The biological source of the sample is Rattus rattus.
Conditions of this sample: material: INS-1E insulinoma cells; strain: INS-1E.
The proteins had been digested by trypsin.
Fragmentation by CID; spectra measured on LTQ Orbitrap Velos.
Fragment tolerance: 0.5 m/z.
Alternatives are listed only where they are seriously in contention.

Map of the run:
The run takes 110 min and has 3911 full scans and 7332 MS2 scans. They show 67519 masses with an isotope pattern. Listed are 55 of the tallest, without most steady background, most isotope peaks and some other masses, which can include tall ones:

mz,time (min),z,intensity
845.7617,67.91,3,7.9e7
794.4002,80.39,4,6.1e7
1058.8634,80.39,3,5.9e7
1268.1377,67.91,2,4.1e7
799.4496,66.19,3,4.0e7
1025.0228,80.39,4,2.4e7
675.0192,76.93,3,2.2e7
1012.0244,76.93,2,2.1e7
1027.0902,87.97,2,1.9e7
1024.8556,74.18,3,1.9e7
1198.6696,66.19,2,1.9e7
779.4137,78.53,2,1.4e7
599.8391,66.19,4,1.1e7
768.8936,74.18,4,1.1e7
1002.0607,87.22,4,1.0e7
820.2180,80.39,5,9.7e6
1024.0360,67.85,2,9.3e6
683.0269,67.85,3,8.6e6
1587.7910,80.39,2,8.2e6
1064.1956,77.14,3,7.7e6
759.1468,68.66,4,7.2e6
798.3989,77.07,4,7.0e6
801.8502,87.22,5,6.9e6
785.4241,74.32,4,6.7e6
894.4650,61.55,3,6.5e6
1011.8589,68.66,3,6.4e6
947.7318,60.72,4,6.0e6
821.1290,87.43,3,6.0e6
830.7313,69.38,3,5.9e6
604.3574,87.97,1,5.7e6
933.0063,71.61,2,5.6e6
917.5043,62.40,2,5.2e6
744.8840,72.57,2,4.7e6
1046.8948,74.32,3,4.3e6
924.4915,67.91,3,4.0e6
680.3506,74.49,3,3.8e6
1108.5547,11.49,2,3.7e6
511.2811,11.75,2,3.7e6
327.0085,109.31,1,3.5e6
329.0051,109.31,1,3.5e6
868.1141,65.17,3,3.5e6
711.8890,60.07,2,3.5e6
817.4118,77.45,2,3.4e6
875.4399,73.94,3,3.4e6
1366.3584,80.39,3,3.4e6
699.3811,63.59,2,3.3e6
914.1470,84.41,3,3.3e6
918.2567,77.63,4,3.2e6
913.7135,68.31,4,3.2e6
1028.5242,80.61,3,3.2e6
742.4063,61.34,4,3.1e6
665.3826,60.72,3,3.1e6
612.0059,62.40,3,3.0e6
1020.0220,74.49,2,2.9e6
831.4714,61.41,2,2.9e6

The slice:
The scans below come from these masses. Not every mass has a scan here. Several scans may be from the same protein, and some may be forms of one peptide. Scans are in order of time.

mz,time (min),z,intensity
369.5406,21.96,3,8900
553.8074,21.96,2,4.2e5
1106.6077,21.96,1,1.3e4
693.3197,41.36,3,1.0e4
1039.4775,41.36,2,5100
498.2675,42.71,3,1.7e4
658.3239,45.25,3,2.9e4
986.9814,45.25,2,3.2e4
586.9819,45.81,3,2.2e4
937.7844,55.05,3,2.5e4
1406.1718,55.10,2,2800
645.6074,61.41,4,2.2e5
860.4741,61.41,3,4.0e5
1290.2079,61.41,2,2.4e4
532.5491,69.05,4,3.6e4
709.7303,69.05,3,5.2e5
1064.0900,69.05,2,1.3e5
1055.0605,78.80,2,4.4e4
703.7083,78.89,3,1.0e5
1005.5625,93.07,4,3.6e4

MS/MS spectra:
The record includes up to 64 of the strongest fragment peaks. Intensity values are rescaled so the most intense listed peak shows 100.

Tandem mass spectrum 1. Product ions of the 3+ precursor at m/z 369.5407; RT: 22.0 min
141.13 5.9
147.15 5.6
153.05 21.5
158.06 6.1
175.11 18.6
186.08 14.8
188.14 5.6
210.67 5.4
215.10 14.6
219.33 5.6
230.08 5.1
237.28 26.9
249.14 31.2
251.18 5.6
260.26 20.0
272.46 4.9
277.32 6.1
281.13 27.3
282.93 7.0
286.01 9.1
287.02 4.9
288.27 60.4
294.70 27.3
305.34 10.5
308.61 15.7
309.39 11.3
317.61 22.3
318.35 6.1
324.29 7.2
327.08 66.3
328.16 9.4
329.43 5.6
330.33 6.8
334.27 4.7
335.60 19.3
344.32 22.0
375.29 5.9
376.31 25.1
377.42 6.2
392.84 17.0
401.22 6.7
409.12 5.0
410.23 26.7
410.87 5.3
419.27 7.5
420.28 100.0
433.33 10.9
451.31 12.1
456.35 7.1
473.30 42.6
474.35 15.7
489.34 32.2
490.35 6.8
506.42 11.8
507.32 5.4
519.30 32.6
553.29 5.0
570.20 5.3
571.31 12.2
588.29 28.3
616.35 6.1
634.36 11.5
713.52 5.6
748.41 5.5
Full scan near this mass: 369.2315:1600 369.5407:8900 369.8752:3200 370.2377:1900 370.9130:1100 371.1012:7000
Ions assigned: 175.11 y1, 288.27 y2, 473.30 y4, 237.28 y4²⁺, 588.29 y5, 294.70 y5²⁺, 344.32 y6²⁺, 420.28 b1, 519.30 b2, 634.36 b3, 748.41 b4, 410.23 b5²⁺, 158.06 y1-NH3, 571.31 y5-NH3, 616.35 b3-H2O, 474.35 y4 M+1
Ranking:
- (+304.21)-DVDNALR: 99%

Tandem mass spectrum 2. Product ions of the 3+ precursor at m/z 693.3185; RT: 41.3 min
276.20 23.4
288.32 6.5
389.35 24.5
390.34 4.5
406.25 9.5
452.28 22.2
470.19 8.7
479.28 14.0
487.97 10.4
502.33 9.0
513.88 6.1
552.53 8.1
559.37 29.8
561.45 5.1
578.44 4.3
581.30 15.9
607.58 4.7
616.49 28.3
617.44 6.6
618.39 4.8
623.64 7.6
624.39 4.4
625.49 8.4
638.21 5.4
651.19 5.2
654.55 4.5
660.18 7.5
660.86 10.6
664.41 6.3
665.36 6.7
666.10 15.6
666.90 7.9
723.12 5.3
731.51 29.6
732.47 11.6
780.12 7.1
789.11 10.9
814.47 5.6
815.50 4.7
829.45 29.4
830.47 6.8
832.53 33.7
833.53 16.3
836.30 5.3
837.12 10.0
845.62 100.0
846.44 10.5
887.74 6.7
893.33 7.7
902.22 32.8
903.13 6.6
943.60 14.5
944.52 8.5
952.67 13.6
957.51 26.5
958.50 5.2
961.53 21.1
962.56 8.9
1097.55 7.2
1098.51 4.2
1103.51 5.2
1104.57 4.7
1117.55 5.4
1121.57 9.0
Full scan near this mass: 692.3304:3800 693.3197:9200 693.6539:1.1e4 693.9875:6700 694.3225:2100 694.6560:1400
Ions assigned: 276.20 y2, 389.35 y3, 502.33 y4, 616.49 y5, 731.51 y6, 832.53 y7, 961.53 y8, 1121.57 y9, 561.45 y9²⁺, 625.49 y10²⁺, 452.28 b1, 581.30 b2, 829.45 b4, 957.51 b5, 479.28 b5²⁺, 1117.55 b6, 559.37 b6²⁺, 789.11 b10²⁺, 845.62 b11²⁺, 902.22 b12²⁺, 952.67 b13²⁺, 552.53 y9-H2O²⁺, 664.41 b3-H2O, 943.60 b13-H2O²⁺ or y8-H2O, 390.34 y3 M+1, 617.44 y5 M+1, 732.47 y6 M+1, 830.47 b4 M+1, 833.53 y7 M+1, 958.50 b5 M+1, 962.56 y8 M+1
Ranking:
- (+304.21)-M(+15.99)ETM(+15.99)QC(+57.02)ETDNLITR: 99%

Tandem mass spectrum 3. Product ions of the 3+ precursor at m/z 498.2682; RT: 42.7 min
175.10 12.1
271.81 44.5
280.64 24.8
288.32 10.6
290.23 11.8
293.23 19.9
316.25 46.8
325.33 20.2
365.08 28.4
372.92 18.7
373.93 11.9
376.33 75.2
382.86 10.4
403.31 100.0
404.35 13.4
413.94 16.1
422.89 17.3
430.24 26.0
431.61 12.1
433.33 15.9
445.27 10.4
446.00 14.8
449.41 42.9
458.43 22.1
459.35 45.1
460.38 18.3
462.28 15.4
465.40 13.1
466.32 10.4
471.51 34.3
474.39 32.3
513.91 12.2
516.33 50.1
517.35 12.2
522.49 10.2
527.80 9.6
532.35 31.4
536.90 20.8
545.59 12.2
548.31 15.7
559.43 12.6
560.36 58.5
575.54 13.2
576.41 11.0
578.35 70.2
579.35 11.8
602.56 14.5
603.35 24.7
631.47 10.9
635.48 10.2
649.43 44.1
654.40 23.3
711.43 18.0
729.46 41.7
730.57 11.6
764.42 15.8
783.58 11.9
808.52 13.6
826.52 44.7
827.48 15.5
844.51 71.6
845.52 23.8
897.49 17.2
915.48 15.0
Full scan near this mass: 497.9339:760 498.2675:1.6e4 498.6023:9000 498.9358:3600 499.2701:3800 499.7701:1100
Ions assigned: 175.10 y1, 290.23 y2, 403.31 y3, 516.33 y4, 603.35 y5, 729.46 y7, 844.51 y8, 422.89 y8²⁺, 915.48 y9, 458.43 y9²⁺, 559.43 y11²⁺, 376.33 b1, 578.35 b3, 649.43 b4, 764.42 b5, 446.00 b7²⁺, 602.56 b10²⁺, 459.35 b2-H2O, 560.36 b3-H2O, 631.47 b4-H2O, 449.41 a2, 404.35 y3 M+1, 460.38 b2-H2O M+1, 517.35 y4 M+1, 579.35 b3 M+1, 730.57 y7 M+1, 845.52 y8 M+1
Ranking:
- (+304.21)-ATTADGS(-18.01)SILDR: 80%
- (+304.21)-ATTADGSS(-18.01)ILDR: 5%
Localization is not certain.

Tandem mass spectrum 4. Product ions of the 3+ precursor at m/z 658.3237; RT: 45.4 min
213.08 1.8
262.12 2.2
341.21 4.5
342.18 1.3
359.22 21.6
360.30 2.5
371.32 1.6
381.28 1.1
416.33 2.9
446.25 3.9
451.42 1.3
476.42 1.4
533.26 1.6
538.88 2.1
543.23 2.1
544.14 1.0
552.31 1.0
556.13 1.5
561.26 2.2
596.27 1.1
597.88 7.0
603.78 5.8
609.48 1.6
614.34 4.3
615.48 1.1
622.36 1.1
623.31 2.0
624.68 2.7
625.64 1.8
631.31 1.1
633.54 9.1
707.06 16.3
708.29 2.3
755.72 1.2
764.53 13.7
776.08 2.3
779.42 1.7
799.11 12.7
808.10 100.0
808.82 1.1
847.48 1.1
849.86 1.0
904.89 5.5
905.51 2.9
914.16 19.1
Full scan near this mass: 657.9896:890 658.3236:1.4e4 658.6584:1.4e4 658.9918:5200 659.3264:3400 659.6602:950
Ions assigned: 262.12 y2, 359.22 y3, 446.25 y4, 561.26 y5, 597.88 b7²⁺, 633.54 b8²⁺, 707.06 b9²⁺, 764.53 b10²⁺, 808.10 b11²⁺, 914.16 b13²⁺, 341.21 y3-H2O, 543.23 y5-H2O, 799.11 b11-H2O²⁺, 360.30 y3 M+1
Ranking:
- (+304.21)-RIITYNEAM(+15.99)DSPDQ: 99%

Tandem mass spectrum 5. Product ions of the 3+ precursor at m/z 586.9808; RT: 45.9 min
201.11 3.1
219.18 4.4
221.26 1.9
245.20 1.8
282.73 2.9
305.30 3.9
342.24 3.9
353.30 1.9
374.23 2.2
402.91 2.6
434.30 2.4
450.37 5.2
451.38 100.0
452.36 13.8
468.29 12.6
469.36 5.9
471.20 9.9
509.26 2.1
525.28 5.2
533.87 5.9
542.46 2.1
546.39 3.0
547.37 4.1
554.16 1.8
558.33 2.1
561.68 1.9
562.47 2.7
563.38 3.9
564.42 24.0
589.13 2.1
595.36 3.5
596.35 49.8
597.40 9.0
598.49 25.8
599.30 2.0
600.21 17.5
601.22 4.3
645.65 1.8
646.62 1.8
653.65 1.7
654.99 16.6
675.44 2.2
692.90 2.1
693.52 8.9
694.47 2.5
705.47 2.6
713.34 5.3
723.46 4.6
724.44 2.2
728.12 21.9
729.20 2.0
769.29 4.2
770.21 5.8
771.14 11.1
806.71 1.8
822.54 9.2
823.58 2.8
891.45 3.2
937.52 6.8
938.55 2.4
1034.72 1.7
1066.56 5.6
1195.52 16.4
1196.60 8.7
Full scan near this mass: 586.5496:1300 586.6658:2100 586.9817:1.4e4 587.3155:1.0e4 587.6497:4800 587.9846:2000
Ions assigned: 451.38 y1, 564.42 y2, 282.73 y2²⁺, 693.52 y3, 822.54 y4, 468.29 b1, 596.35 b3, 1195.52 b8, 598.49 b8²⁺, 654.99 b9²⁺, 434.30 y1-NH3, 546.39 y2-H2O, 547.37 y2-NH3, 452.36 y1 M+1, 597.40 b3 M+1, 694.47 y3 M+1, 823.58 y4 M+1, 1196.60 b8 M+1
Ranking:
- (+304.21)-YGAPEDEELK(+304.21): 99%

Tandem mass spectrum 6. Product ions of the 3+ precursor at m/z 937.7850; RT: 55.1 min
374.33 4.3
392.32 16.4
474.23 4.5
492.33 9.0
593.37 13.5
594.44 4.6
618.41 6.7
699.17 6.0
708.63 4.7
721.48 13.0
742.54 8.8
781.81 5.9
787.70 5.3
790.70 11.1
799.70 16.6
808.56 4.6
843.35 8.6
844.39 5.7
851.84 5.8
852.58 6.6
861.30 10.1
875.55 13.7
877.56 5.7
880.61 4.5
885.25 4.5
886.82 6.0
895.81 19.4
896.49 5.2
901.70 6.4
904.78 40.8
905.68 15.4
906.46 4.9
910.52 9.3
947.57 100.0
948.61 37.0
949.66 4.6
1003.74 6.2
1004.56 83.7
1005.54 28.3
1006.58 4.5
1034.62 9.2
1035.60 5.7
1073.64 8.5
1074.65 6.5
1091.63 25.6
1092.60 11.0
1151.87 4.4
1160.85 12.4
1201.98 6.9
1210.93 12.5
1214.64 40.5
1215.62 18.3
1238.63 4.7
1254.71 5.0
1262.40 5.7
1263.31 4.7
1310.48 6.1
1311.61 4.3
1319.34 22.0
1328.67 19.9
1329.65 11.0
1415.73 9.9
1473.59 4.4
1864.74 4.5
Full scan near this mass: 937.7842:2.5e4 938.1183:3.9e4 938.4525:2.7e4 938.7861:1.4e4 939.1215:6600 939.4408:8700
Ions assigned: 492.33 y4, 593.37 y5, 721.48 y6, 947.57 y8, 1034.62 y9, 1091.63 y10, 1238.63 y11, 699.17 y13²⁺, 742.54 y14²⁺, 799.70 y15²⁺, 904.78 y17²⁺, 1210.93 y22²⁺, 392.32 b1, 618.41 b3, 875.55 b5, 1004.56 b6, 1214.64 b8, 1328.67 b9, 1415.73 b10, 787.70 b12²⁺, 861.30 b13²⁺, 1160.85 b19²⁺, 1319.34 b22²⁺, 880.61 b14-H2O²⁺, 1073.64 y10-H2O or a7, 594.44 y5 M+1, 948.61 y8 M+1, 1005.54 b6 M+1, 1035.60 y9 M+1, 1092.60 y10 M+1, 1215.62 b8 M+1, 1329.65 b9 M+1
Ranking:
- (+304.21)-SPEQEEPINSGTM(+15.99)GSPEQTGFIR: 99%

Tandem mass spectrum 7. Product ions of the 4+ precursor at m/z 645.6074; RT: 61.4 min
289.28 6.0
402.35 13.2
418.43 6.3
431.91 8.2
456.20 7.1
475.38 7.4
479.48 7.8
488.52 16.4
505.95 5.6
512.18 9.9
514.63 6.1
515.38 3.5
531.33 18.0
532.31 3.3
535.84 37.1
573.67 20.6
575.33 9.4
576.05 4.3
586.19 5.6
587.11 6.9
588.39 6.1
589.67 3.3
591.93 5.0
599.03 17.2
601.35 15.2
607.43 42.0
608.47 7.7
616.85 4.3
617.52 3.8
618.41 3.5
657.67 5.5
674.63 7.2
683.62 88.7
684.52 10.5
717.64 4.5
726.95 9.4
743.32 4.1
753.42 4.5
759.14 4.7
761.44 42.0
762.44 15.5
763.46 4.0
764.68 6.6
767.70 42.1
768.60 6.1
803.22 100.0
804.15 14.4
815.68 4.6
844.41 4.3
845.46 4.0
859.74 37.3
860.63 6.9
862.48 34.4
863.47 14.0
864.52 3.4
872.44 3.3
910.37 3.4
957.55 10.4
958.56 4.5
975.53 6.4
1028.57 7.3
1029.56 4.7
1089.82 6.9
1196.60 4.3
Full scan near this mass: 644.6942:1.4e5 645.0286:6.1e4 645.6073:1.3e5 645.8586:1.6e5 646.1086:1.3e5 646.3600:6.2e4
Ions assigned: 289.28 y2, 402.35 y3, 531.33 y4, 761.44 y6, 862.48 y7, 431.91 y7²⁺, 975.53 y8, 488.52 y8²⁺, 418.43 b1, 475.38 b2, 588.39 b3, 717.64 b4, 575.33 b5²⁺, 683.62 b7²⁺, 767.70 b9²⁺, 803.22 b10²⁺, 859.74 b11²⁺, 910.37 b12²⁺, 1089.82 b15²⁺, 743.32 y6-H2O, 844.41 y7-H2O, 957.55 y8-H2O, 599.03 y11-H2O²⁺, 532.31 y4 M+1, 762.44 y6 M+1, 863.47 y7 M+1
Ranking:
- (+304.21)-LGIEK(+304.21)TDPAALTDDEINR: 99%

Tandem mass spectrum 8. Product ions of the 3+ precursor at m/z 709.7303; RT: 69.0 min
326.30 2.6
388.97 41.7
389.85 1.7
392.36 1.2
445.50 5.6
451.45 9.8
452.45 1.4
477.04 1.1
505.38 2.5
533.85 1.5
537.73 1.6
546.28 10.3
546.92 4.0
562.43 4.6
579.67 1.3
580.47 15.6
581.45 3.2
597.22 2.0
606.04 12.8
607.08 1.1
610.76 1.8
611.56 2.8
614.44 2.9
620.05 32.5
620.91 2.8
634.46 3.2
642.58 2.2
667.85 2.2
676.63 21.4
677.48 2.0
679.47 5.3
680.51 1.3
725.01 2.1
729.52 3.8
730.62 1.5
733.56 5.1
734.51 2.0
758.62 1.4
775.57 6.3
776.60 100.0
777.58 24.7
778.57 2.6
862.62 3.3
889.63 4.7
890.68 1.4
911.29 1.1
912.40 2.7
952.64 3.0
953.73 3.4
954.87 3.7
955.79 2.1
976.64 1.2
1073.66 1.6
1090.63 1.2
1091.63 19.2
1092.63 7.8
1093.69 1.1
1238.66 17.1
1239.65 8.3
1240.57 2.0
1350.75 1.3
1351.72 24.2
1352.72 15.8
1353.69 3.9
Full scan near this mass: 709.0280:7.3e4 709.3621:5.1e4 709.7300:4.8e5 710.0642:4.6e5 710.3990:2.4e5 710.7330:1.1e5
Ions assigned: 451.45 y1, 580.47 y2, 679.47 y3, 776.60 y4, 388.97 y4²⁺, 889.63 y5, 445.50 y5²⁺, 505.38 b2, 634.46 b3, 733.56 b4, 862.62 b5, 976.64 b6, 1091.63 b7, 546.28 b7²⁺, 1238.66 b8, 620.05 b8²⁺, 1351.72 b9, 676.63 b9²⁺, 725.01 b10²⁺, 562.43 y2-H2O, 452.45 y1 M+1, 581.45 y2 M+1, 680.51 y3 M+1, 734.51 b4 M+1, 777.58 y4 M+1, 890.68 y5 M+1, 1092.63 b7 M+1, 1239.65 b8 M+1, 1352.72 b9 M+1
Ranking:
- (+304.21)-SIEVENDFLPVEK(+304.21): 99%

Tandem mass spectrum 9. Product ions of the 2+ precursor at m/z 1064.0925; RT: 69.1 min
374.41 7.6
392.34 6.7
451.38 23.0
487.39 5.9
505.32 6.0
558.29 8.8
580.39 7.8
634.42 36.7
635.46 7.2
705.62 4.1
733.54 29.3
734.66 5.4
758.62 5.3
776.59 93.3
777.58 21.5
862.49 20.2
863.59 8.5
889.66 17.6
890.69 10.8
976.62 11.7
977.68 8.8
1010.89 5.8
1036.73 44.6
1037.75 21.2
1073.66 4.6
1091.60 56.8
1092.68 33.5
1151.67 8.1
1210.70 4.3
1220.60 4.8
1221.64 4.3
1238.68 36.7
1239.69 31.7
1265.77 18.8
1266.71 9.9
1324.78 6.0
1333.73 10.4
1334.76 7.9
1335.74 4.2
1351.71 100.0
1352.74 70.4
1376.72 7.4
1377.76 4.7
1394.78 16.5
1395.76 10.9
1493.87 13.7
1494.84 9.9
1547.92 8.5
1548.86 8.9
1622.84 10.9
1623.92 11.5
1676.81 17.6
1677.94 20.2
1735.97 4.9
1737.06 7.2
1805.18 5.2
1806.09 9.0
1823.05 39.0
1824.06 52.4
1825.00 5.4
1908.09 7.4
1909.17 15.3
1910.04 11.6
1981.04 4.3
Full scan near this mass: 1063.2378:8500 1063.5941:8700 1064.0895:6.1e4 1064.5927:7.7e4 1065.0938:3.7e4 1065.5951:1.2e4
The same neutral mass as scan 8, in a different charge state and at about the same time. Shared peaks include scan 8's b6, b7, b8, b9, y1, y2, y4 and y5.
Ions assigned: 451.38 y1, 580.39 y2, 776.59 y4, 889.66 y5, 1036.73 y6, 1151.67 y7, 1265.77 y8, 1394.78 y9, 1493.87 y10, 1622.84 y11, 1735.97 y12, 392.34 b1, 505.32 b2, 634.42 b3, 733.54 b4, 862.49 b5, 976.62 b6, 1091.60 b7, 1238.68 b8, 1351.71 b9, 1547.92 b11, 1676.81 b12, 758.62 y4-H2O, 1376.72 y9-H2O, 487.39 b2-H2O, 1073.66 b7-H2O, 1220.60 b8-H2O, 1333.73 b9-H2O, 705.62 a4, 1210.70 a8, 635.46 b3 M+1, 734.66 b4 M+1, 777.58 y4 M+1, 863.59 b5 M+1, 890.69 y5 M+1, 977.68 b6 M+1, 1037.75 y6 M+1, 1092.68 b7 M+1, 1239.69 b8 M+1, 1266.71 y8 M+1, 1352.74 b9 M+1, 1395.76 y9 M+1, 1494.84 y10 M+1, 1548.86 b11 M+1, 1623.92 y11 M+1, 1677.94 b12 M+1
Ranking:
- (+304.21)-SIEVENDFLPVEK(+304.21): 99%

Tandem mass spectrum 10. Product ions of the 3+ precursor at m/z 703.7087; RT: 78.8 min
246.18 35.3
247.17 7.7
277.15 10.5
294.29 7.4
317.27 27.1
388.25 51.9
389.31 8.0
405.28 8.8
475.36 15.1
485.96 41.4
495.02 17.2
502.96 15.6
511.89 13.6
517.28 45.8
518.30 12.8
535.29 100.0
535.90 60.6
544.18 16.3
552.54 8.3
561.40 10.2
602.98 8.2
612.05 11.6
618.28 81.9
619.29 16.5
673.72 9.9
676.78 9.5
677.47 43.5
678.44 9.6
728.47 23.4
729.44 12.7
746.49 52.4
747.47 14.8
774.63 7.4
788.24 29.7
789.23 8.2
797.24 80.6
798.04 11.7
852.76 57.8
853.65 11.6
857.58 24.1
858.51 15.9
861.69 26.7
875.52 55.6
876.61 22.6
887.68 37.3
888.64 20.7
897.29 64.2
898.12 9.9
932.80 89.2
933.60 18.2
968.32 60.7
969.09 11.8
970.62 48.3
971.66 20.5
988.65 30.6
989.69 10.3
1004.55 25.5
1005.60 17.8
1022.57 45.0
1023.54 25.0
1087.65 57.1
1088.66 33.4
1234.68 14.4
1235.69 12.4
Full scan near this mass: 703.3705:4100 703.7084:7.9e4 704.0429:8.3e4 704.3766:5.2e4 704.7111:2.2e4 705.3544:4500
Ions assigned: 246.18 y2, 317.27 y3, 388.25 y4, 517.28 y5, 746.49 y7, 875.52 y8, 1022.57 y9, 511.89 y9²⁺, 561.40 y10²⁺, 612.05 y11²⁺, 475.36 b2, 677.47 b4, 887.68 b6, 988.65 b7, 495.02 b7²⁺, 1087.65 b8, 1234.68 b9, 797.24 b12²⁺, 861.69 b13²⁺, 897.29 b14²⁺, 932.80 b15²⁺, 968.32 b16²⁺, 728.47 y7-H2O, 1004.55 y9-H2O, 502.96 y9-H2O²⁺, 552.54 y10-H2O²⁺, 602.98 y11-H2O²⁺, 970.62 b7-H2O, 535.29 b8-H2O²⁺, 788.24 b12-H2O²⁺, 852.76 b13-H2O²⁺, 618.28 y6 or b9²⁺, 389.31 y4 M+1, 518.30 y5 M+1, 678.44 b4 M+1, 747.47 y7 M+1, 876.61 y8 M+1, 888.64 b6 M+1, 971.66 b7-H2O M+1, 989.69 b7 M+1, 1005.60 y9-H2O M+1, 1023.54 y9 M+1, 1088.66 b8 M+1, 1235.69 b9 M+1
Ranking:
- (+304.21)-GISDPLTVFEQTEAAAR: 99%

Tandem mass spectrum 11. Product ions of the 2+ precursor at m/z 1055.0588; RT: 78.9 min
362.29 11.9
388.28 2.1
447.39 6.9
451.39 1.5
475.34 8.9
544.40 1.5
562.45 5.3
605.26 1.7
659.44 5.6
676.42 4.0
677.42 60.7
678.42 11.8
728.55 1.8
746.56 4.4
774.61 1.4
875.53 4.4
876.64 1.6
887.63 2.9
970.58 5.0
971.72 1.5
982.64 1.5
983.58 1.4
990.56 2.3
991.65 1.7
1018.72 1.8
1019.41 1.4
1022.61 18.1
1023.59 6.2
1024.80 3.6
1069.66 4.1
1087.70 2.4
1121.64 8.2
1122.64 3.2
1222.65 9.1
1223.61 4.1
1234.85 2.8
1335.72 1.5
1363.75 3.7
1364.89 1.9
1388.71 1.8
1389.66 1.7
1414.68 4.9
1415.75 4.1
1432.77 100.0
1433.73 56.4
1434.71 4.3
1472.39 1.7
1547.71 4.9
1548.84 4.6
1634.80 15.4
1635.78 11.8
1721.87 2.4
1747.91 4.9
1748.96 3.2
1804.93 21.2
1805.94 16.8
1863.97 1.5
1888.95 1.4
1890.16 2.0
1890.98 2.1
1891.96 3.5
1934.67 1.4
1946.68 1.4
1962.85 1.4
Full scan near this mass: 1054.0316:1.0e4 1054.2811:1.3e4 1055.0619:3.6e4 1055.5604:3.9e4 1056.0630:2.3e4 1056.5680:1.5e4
Same neutral mass as scan 10, in a different charge state and at about the same time. Shared peaks include that scan's b2, b4, b6, b8, b9, y4, y8 and y9.
Ions assigned: 388.28 y4, 875.53 y8, 1022.61 y9, 1121.64 y10, 1222.65 y11, 1432.77 y13, 1547.71 y14, 1634.80 y15, 1747.91 y16, 362.29 b1, 475.34 b2, 562.45 b3, 677.42 b4, 887.63 b6, 1087.70 b8, 1234.85 b9, 1363.75 b10, 1721.87 b13, 1863.97 b15, 1414.68 y13-H2O, 544.40 b3-H2O, 659.44 b4-H2O, 970.58 b7-H2O, 1069.66 b8-H2O, 447.39 a2, 678.42 b4 M+1, 876.64 y8 M+1, 971.72 b7-H2O M+1, 1023.59 y9 M+1, 1122.64 y10 M+1, 1223.61 y11 M+1, 1364.89 b10 M+1, 1433.73 y13 M+1, 1548.84 y14 M+1, 1635.78 y15 M+1, 1748.96 y16 M+1
Ranking:
- (+304.21)-GISDPLTVFEQTEAAAR: 99%

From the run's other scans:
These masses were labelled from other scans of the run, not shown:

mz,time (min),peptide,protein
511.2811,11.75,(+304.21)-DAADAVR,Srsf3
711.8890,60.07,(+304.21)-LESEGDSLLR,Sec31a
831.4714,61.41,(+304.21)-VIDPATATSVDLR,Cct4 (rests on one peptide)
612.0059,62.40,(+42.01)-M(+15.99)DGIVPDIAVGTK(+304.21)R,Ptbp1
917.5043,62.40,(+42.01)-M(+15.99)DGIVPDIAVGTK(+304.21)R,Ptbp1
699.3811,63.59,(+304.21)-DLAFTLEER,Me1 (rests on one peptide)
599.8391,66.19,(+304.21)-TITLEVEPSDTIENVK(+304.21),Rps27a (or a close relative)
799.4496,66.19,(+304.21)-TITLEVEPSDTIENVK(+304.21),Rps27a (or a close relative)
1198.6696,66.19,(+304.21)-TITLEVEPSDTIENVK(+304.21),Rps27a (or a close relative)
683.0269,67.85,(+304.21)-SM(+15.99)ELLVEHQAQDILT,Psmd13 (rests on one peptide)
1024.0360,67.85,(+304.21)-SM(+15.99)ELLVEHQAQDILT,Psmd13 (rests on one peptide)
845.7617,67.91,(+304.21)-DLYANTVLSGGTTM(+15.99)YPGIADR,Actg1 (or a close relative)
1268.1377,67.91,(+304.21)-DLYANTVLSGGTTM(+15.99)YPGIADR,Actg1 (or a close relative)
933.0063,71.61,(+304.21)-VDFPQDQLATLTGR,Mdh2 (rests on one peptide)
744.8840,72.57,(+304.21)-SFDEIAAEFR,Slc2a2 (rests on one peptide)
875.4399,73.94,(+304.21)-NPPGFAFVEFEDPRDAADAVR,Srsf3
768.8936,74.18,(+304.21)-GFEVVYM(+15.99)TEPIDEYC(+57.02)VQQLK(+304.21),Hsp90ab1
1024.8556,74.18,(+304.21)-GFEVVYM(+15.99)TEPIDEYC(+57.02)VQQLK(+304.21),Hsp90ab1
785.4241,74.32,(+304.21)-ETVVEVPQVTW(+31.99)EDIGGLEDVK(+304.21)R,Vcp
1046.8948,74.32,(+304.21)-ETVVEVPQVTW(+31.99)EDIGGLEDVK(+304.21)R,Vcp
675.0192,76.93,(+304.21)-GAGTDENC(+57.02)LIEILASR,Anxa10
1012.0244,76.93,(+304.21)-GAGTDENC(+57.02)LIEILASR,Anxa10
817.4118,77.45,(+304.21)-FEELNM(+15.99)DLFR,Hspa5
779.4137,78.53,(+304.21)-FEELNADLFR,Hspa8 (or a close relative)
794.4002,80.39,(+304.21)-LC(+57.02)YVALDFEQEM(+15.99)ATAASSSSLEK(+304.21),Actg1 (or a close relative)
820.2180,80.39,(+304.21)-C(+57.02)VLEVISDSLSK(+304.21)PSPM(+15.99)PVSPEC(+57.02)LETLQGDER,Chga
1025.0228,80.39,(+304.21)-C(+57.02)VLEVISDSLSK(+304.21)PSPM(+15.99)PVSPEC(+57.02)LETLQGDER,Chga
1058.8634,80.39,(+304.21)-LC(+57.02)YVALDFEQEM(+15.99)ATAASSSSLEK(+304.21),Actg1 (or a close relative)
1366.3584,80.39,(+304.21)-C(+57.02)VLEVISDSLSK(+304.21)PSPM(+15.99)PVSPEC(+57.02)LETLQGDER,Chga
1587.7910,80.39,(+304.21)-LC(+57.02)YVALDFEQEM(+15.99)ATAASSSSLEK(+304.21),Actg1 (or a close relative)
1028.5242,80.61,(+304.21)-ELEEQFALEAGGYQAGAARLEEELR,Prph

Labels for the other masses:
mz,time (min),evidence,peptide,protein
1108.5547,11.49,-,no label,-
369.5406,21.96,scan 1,(+304.21)-DVDNALR,Tln1
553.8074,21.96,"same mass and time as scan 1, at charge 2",(+304.21)-DVDNALR,Tln1
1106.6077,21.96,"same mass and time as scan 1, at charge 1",(+304.21)-DVDNALR,Tln1
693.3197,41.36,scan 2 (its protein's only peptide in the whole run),(+304.21)-M(+15.99)ETM(+15.99)QC(+57.02)ETDNLITR,Akap9 (rests on one peptide)
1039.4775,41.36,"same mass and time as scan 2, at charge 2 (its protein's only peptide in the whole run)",(+304.21)-M(+15.99)ETM(+15.99)QC(+57.02)ETDNLITR,Akap9 (rests on one peptide)
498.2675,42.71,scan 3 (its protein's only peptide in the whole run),(+304.21)-ATTADGS(-18.01)SILDR (site uncertain),Cops4 (rests on one peptide)
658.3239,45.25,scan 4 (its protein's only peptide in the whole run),(+304.21)-RIITYNEAM(+15.99)DSPDQ,Nufip2 (rests on one peptide)
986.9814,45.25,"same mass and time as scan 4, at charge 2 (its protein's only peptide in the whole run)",(+304.21)-RIITYNEAM(+15.99)DSPDQ,Nufip2 (rests on one peptide)
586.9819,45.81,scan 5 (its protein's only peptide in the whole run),(+304.21)-YGAPEDEELK(+304.21),Tbce (rests on one peptide)
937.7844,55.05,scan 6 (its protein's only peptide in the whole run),(+304.21)-SPEQEEPINSGTM(+15.99)GSPEQTGFIR,Parp10 (rests on one peptide)
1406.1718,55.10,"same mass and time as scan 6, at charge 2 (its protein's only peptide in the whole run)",(+304.21)-SPEQEEPINSGTM(+15.99)GSPEQTGFIR,Parp10 (rests on one peptide)
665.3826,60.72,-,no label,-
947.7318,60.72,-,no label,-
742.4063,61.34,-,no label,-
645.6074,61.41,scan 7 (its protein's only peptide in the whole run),(+304.21)-LGIEK(+304.21)TDPAALTDDEINR,Mthfd1 (rests on one peptide)
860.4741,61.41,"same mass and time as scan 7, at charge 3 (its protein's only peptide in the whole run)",(+304.21)-LGIEK(+304.21)TDPAALTDDEINR,Mthfd1 (rests on one peptide)
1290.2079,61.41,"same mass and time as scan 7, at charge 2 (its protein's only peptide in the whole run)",(+304.21)-LGIEK(+304.21)TDPAALTDDEINR,Mthfd1 (rests on one peptide)
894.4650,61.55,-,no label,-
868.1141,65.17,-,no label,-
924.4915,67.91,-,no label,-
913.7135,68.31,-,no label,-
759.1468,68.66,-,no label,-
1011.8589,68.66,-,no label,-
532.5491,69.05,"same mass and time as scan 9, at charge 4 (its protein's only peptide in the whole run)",(+304.21)-SIEVENDFLPVEK(+304.21),Sh3kbp1 (or a close relative) (rests on one peptide)
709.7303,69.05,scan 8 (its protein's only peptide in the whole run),(+304.21)-SIEVENDFLPVEK(+304.21),Sh3kbp1 (or a close relative) (rests on one peptide)
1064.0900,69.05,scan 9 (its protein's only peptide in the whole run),(+304.21)-SIEVENDFLPVEK(+304.21),Sh3kbp1 (or a close relative) (rests on one peptide)
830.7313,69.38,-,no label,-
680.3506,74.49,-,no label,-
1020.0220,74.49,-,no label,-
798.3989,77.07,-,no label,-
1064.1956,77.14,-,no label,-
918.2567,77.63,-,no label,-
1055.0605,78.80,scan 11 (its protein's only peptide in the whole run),(+304.21)-GISDPLTVFEQTEAAAR,Agps (rests on one peptide)
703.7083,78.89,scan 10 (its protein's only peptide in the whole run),(+304.21)-GISDPLTVFEQTEAAAR,Agps (rests on one peptide)
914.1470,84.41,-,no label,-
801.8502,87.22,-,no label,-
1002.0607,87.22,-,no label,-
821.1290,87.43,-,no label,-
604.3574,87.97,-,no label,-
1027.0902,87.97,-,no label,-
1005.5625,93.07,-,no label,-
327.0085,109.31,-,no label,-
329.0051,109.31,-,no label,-